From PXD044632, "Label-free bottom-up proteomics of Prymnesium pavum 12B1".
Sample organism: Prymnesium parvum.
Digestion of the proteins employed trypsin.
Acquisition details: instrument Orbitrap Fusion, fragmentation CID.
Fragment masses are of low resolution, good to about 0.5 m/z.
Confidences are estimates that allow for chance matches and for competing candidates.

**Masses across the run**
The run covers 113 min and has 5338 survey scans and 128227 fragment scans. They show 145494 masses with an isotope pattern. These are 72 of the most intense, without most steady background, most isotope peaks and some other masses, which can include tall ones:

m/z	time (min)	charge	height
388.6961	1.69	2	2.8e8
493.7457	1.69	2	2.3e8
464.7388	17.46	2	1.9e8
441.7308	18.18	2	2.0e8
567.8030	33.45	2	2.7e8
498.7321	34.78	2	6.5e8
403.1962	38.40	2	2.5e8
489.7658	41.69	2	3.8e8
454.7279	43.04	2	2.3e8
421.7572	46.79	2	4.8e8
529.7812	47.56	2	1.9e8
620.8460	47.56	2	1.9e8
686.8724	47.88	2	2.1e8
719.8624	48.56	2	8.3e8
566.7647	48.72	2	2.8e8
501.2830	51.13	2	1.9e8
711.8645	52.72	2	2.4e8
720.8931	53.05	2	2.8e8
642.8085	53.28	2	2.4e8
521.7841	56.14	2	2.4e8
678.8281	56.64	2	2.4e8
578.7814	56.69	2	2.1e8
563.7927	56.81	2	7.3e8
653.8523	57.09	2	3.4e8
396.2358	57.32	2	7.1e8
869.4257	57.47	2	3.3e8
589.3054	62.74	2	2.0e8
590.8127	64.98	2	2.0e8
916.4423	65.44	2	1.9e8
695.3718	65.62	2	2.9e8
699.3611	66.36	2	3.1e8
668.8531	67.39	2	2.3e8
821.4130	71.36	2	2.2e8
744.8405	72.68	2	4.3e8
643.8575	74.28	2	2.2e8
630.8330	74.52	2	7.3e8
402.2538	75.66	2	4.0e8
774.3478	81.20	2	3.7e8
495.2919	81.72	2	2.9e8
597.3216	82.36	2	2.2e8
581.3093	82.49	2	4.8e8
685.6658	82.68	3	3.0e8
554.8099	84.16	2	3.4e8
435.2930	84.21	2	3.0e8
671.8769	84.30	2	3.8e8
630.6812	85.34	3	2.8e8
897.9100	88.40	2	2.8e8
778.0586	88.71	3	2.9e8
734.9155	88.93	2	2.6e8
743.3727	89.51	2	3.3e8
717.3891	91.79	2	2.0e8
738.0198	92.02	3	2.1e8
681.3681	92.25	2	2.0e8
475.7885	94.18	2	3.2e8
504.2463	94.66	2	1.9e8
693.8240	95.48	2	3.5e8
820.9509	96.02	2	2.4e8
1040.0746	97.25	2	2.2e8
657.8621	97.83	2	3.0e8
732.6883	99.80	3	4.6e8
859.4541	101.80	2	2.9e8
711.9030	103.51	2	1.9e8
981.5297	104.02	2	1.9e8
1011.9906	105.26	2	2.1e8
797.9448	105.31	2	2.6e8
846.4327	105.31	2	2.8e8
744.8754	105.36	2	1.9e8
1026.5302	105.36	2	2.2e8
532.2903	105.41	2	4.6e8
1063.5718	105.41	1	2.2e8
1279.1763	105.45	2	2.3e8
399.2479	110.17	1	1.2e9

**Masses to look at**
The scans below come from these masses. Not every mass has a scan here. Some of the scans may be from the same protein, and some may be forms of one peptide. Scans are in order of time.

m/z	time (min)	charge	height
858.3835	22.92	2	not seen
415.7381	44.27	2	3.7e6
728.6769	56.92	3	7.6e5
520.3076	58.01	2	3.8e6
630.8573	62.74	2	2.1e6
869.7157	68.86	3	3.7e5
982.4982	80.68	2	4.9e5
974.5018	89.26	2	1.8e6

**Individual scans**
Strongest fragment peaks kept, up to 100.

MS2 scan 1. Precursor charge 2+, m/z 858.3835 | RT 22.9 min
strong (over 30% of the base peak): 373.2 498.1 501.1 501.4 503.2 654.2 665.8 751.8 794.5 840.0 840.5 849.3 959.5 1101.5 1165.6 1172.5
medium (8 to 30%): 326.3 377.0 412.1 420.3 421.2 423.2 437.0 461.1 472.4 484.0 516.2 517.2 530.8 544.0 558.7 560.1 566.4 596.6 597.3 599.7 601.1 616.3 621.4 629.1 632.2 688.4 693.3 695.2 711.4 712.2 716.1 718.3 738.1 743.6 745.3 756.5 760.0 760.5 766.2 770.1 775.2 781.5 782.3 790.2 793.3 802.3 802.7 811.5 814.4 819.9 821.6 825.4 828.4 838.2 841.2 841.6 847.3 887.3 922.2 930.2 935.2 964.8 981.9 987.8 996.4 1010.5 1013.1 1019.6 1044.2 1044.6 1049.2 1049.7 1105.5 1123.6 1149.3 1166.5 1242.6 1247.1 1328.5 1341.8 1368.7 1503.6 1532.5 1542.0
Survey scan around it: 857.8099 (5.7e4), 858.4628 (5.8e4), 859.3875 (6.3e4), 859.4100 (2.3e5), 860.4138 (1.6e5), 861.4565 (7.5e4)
Peak annotations: precursor-18(2+) = 849.3 | y16 = 1172.5 | y5 = 503.2 | b9-18 = 654.2 | y15 = 1101.5 | y10 = 802.3 | y14 = 1044.6 | b10-18 = 711.4 | y18 = 1328.5 | b12-18 = 825.4 | b15-18 = 1010.5 | a7 = 516.2 | y8 = 688.4 | b8-18 = 597.3 | y9 = 745.3
Sequences that fit:
#1 SAGGDGVAGGGGAGGGGAGAAER | 0.99

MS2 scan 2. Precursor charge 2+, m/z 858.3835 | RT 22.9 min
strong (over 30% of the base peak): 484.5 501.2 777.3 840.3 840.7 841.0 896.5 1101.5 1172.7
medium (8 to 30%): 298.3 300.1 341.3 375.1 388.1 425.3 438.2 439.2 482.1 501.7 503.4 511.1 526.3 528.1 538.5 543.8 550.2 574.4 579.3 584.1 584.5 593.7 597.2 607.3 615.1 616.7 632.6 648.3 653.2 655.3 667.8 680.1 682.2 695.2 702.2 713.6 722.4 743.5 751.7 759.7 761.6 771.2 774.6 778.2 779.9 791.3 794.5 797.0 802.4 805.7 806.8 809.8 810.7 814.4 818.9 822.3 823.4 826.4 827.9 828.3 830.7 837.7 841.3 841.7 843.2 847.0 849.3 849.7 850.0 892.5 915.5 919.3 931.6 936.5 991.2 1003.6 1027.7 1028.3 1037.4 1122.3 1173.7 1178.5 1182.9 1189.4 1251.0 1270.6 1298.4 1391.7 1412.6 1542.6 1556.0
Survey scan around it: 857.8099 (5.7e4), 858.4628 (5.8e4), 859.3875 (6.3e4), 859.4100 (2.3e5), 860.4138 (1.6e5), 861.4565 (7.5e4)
The same precursor as scan 1 and at about the same time. Shared peaks include that scan's y5, y10, y15 and y16.
Peak annotations: y15 = 1101.5 | y16 = 1172.7 | b13-18 = 896.5 | b8-18 = 597.2 | precursor-18(2+) = 849.3 | b5 = 388.1 | y10 = 802.4 | y5 = 503.4 | b8 = 615.1 | y16 M+1 = 1173.7 | y19(2+) = 722.4 | b7-18 = 526.3 | b15 = 1028.3 | b12 = 843.2 | y6 = 574.4 | b21 = 1412.6 | y3 = 375.1 | b19 = 1270.6
Sequences that fit:
#1 SAGGDGVAGGGGAGGGGAGAAER | 0.99

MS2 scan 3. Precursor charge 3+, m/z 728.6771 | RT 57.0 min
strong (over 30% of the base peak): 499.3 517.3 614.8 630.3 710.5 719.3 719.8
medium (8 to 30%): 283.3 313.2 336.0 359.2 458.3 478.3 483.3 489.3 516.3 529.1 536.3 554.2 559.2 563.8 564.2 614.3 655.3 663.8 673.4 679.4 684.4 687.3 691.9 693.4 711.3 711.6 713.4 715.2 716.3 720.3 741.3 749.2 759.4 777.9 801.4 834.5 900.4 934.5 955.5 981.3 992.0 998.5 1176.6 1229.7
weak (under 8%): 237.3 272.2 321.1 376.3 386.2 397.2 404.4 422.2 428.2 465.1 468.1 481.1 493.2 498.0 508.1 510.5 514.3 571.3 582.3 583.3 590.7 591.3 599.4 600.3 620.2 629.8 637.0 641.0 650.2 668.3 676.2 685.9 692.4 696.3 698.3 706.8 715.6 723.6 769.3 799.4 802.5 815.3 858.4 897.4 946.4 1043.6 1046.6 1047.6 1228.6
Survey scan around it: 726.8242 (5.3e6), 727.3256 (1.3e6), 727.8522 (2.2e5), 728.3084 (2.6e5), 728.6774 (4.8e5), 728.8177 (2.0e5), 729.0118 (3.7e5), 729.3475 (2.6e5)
Peak annotations: b5 = 517.3 | y6 = 630.3 | b5-18 = 499.3 | y16(2+) = 834.5 | y4-18 = 458.3 | y5-17 = 516.3 | y13(2+) = 691.9 | y14(2+) = 749.2 | b15(2+) = 777.9 | y7-18 = 741.3 | y9(2+) = 478.3 | y9 = 955.5 | b14(2+) = 713.4 | b7 = 687.3 | b12 = 1229.7 | y18(2+) = 934.5 | y19(2+) = 992.0 | y7 = 759.4 | b13(2+) = 663.8 | b4-18 = 386.2 | y8 = 858.4 | b6-17 = 571.3
Sequences that fit:
#1 NSDSLAVDPSKDPVEPGEAEK | 0.99

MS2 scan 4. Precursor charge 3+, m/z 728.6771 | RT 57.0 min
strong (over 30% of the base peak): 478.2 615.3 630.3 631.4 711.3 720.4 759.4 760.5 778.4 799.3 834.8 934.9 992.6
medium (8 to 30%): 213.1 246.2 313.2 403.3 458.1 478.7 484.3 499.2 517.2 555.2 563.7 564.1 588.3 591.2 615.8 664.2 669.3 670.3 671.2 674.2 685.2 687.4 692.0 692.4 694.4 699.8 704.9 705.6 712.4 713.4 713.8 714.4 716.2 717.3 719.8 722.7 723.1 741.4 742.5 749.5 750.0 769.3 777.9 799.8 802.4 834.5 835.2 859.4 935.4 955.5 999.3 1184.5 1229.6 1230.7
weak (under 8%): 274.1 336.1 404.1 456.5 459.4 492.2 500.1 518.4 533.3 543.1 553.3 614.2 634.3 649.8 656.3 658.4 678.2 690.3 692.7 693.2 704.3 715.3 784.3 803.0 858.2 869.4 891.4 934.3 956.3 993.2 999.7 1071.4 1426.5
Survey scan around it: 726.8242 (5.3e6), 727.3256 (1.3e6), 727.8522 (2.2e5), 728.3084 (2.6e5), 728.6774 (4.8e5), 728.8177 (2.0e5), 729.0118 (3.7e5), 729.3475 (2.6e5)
Same precursor as scan 3 and at about the same time. The peaks in common include that scan's y6, y7, y9, y9(2+), y13(2+), y14(2+), y16(2+) and y18(2+).
Peak annotations: y6 = 630.3 | y6 M+1 = 631.4 | b12(2+) = 615.3 | y7 = 759.4 | y18(2+) = 934.9 | y15(2+) = 799.3 | y9(2+) = 478.2 | y16(2+) = 834.8 | b8 = 802.4 | b14(2+) = 713.8 | y14(2+) = 749.5 | y9 = 955.5 | b7-17 = 670.3 | b12 = 1229.6 | b7 = 687.4 | b15(2+) = 777.9 | b5-18 = 499.2 | precursor-18(3+) = 723.1 | b12 M+1 = 1230.7 | b6 = 588.3 | y13(2+) = 692.0 | b5 = 517.2 | b7-17 M+1 = 671.2 | b13(2+) = 664.2 | b7-18 = 669.3 | y7-18 = 741.4 | b14-18(2+) = 704.3 | b8-18 = 784.3 | b5-18 M+1 = 500.1 | y5 = 533.3
Sequences that fit:
#1 NSDSLAVDPSKDPVEPGEAEK | 0.99

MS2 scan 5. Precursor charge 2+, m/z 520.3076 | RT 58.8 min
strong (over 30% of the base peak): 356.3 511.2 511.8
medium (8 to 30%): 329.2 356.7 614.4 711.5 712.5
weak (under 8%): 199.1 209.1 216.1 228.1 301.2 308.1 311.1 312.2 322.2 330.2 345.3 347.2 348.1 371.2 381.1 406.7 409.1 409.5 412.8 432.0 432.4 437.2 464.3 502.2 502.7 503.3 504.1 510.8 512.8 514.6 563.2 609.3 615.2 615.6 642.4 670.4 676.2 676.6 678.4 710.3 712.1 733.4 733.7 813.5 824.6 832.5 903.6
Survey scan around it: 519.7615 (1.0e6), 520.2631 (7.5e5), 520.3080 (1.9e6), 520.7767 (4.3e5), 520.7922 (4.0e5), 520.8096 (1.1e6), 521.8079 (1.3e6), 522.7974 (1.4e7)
Peak annotations: none
Sequences that fit: no reliable match

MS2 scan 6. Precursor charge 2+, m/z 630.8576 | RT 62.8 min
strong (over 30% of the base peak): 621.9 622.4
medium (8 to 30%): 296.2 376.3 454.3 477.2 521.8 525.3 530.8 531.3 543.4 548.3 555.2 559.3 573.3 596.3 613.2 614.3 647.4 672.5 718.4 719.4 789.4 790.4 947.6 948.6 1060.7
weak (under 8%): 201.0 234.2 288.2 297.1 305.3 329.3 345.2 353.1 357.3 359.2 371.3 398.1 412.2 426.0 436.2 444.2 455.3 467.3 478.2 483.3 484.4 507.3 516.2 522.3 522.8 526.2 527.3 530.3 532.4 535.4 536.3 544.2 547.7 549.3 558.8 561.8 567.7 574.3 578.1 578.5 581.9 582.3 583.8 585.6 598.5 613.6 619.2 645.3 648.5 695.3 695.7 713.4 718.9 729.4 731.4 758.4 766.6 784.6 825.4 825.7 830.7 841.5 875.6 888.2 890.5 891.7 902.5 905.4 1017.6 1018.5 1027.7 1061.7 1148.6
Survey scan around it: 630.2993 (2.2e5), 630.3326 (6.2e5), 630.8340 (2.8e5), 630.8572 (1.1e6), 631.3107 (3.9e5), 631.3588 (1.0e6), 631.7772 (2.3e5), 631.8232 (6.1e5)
Peak annotations: precursor-18(2+) = 621.9 | y8 = 718.4 | y9 = 789.4 | y11 = 947.6 | y6 = 548.3 | y7 = 647.4 | b7 = 614.3 | y5 = 477.2 | y12 = 1060.7 | y9 M+1 = 790.4 | y12-18(2+) = 521.8 | b5-18 = 454.3 | b6 = 543.4 | y12(2+) = 530.8 | b7-18 = 596.3 | y11 M+1 = 948.6 | b6-18 = 525.3 | b3-18 = 296.2 | y4 = 376.3 | y7 M+1 = 648.5 | y2 = 234.2 | y10 = 890.5 | b2 = 201.0 | y3 = 305.3 | y5 M+1 = 478.2 | b8 = 713.4 | y6-18 = 530.3 | y12 M+1 = 1061.7 | b6-18 M+1 = 526.2 | y6 M+1 = 549.3 | y3-17 = 288.2 | b4 = 371.3 | b12 = 1027.7 | y4-17 = 359.2 | y10 M+1 = 891.7 | b4-18 = 353.1
Sequences that fit:
#1 ISLGTAAVATAASK | 0.99

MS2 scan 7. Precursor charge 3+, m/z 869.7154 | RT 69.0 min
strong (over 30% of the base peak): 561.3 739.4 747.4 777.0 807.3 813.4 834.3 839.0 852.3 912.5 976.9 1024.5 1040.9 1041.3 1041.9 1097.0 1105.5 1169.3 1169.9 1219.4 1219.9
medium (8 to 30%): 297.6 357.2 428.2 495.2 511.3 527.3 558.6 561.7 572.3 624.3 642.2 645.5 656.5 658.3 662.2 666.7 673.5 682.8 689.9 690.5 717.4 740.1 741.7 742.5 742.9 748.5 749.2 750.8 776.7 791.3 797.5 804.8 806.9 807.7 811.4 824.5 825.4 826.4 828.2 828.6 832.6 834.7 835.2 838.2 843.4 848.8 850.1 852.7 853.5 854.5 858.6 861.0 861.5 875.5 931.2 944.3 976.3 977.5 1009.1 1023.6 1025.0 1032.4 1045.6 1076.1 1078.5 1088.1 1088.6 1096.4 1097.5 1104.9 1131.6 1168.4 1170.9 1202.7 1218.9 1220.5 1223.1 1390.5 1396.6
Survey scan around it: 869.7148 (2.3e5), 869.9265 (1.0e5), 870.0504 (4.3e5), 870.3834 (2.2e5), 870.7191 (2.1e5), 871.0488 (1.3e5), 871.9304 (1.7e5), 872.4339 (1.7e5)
Peak annotations: y21(2+) = 1219.4 | y20(2+) = 1169.9 | y21(3+) = 813.4 | y18(2+) = 1041.3 | y6 = 747.4 | y17(2+) = 976.9 | y13(2+) = 739.4 | y5 = 561.3 | y19(2+) = 1104.9 | y6 M+1 = 748.5 | y12(2+) = 689.9 | b17(2+) = 931.2 | b5 = 527.3 | y7 = 875.5 | y15(2+) = 854.5
Sequences that fit:
#1 AVVEQEEDDDVHDGPPQWPDTTK | 0.99

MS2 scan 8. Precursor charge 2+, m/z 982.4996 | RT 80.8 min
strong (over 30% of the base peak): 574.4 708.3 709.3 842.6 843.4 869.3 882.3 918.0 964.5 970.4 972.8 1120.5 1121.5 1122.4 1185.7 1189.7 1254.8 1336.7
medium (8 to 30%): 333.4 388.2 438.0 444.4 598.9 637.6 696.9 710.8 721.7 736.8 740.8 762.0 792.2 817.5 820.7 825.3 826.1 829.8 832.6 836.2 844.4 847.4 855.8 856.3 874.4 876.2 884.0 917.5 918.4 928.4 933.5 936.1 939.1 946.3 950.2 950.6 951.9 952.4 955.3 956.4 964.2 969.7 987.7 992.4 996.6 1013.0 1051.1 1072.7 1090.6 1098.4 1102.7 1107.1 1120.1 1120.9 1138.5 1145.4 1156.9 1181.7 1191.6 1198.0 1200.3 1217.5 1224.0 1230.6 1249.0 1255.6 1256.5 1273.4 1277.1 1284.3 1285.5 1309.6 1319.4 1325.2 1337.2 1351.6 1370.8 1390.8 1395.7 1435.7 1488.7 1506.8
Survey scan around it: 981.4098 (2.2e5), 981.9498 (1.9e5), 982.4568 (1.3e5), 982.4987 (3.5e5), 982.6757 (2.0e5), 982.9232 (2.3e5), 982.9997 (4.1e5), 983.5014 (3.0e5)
Peak annotations: y12 = 1336.7 | y11 = 1189.7 | y5 = 574.4 | y17(2+) = 869.3 | y13 = 1435.7 | y16(2+) = 826.1 | y10 = 1102.7 | y9 = 987.7 | b14 = 1390.8 | y14 = 1506.8
Sequences that fit:
#1 LLSSGAVM[+15.9949]SDDNLALQVSK | 0.99

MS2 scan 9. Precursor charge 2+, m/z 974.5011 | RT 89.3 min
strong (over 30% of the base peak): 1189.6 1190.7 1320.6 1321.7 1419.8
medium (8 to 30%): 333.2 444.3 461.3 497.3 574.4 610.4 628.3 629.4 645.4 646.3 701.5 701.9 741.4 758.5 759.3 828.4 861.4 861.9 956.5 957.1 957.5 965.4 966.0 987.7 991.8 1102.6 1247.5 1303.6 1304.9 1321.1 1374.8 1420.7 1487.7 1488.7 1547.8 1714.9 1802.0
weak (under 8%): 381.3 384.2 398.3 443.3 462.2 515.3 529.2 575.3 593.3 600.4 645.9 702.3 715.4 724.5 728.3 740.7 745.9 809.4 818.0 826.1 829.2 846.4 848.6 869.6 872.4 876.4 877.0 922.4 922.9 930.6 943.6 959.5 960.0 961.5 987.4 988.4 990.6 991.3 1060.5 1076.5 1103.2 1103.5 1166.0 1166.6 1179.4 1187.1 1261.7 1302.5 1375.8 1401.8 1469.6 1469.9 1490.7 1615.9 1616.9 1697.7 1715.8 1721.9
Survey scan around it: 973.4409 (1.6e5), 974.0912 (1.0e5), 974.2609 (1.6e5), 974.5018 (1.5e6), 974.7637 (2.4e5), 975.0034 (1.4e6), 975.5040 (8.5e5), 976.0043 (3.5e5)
Relative to scan 8, this peptide measures about 16.00 Da lighter. Recurring here: that scan's y5, y9, y10 and y11. Shifted by that mass, divided by the ion's charge: that scan's b14 to 1374.8, y12 to 1320.6, y13 to 1419.8, y14 to 1490.7, y16(2+) to 818.0.
Peak annotations: y12 = 1320.6 | y11 = 1189.6 | y13 = 1419.8 | y11 M+1 = 1190.7 | y5 = 574.4 | y6 = 645.4 | y4 = 461.3 | y10 = 1102.6 | b13 = 1303.6 | b7 = 628.3 | y13 M+1 = 1420.7 | b8 = 759.3 | y3 = 333.2 | b15 = 1487.7 | b17 = 1714.9 | y4-17 = 444.3 | b15 M+1 = 1488.7 | y15 = 1547.8 | y17(2+) = 861.9 | precursor-18(2+) = 965.4 | b18 = 1802.0 | y9 = 987.7 | b8-18 = 741.4 | b7 M+1 = 629.4 | y13-18(2+) = 701.5 | b14 = 1374.8 | y7 = 758.5 | b7-18 = 610.4 | b9-18 = 828.4 | b17 M+1 = 1715.8 | y14 = 1490.7 | y8 = 872.4 | b10 = 961.5 | y5 M+1 = 575.3 | b14 M+1 = 1375.8 | b16 = 1615.9 | y17 = 1721.9 | y14(2+) = 745.9 | b10-18 = 943.6 | b4-17 = 384.2 | b11 = 1076.5 | y13-18 = 1401.8 | y16(2+) = 818.0 | y4 M+1 = 462.2 | b9 = 846.4 | y4-18 = 443.3 | b6 = 529.2 | a7 = 600.4
Sequences that fit:
#1 LLSSGAVMSDDNLALQVSK | 0.99

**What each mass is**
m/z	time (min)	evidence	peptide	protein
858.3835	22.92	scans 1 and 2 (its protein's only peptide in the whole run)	SAGGDGVAGGGGAGGGGAGAAER	GRIP domain-containing protein (A0AB34ITQ7) (rests on one peptide)
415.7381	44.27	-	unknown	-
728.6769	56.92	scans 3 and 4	NSDSLAVDPSKDPVEPGEAEK	Sodium/calcium exchanger membrane region domain-containing protein (A0AB34JLT0)
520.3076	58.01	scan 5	unknown	-
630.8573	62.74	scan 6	ISLGTAAVATAASK	Uncharacterized protein (A0AB34IGW4)
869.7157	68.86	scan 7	AVVEQEEDDDVHDGPPQWPDTTK	Sodium/calcium exchanger membrane region domain-containing protein (A0AB34JLT0)
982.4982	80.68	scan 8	LLSSGAVM[+15.9949]SDDNLALQVSK	Uncharacterized protein (A0AB34IGW4)
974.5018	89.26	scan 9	LLSSGAVMSDDNLALQVSK	Uncharacterized protein (A0AB34IGW4)

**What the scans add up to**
- Scans 3, 4 and 7: 2 peptides of Sodium/calcium exchanger membrane region domain-containing protein (AB1Y20_017626, A0AB34JLT0). These scans cover residues 271-314 of its 508 residues.
- Scans 6, 8 and 9: 2 peptides of Uncharacterized protein (AB1Y20_014066, A0AB34IGW4). These scans cover residues 85-103 and 168-181 of its 303 residues.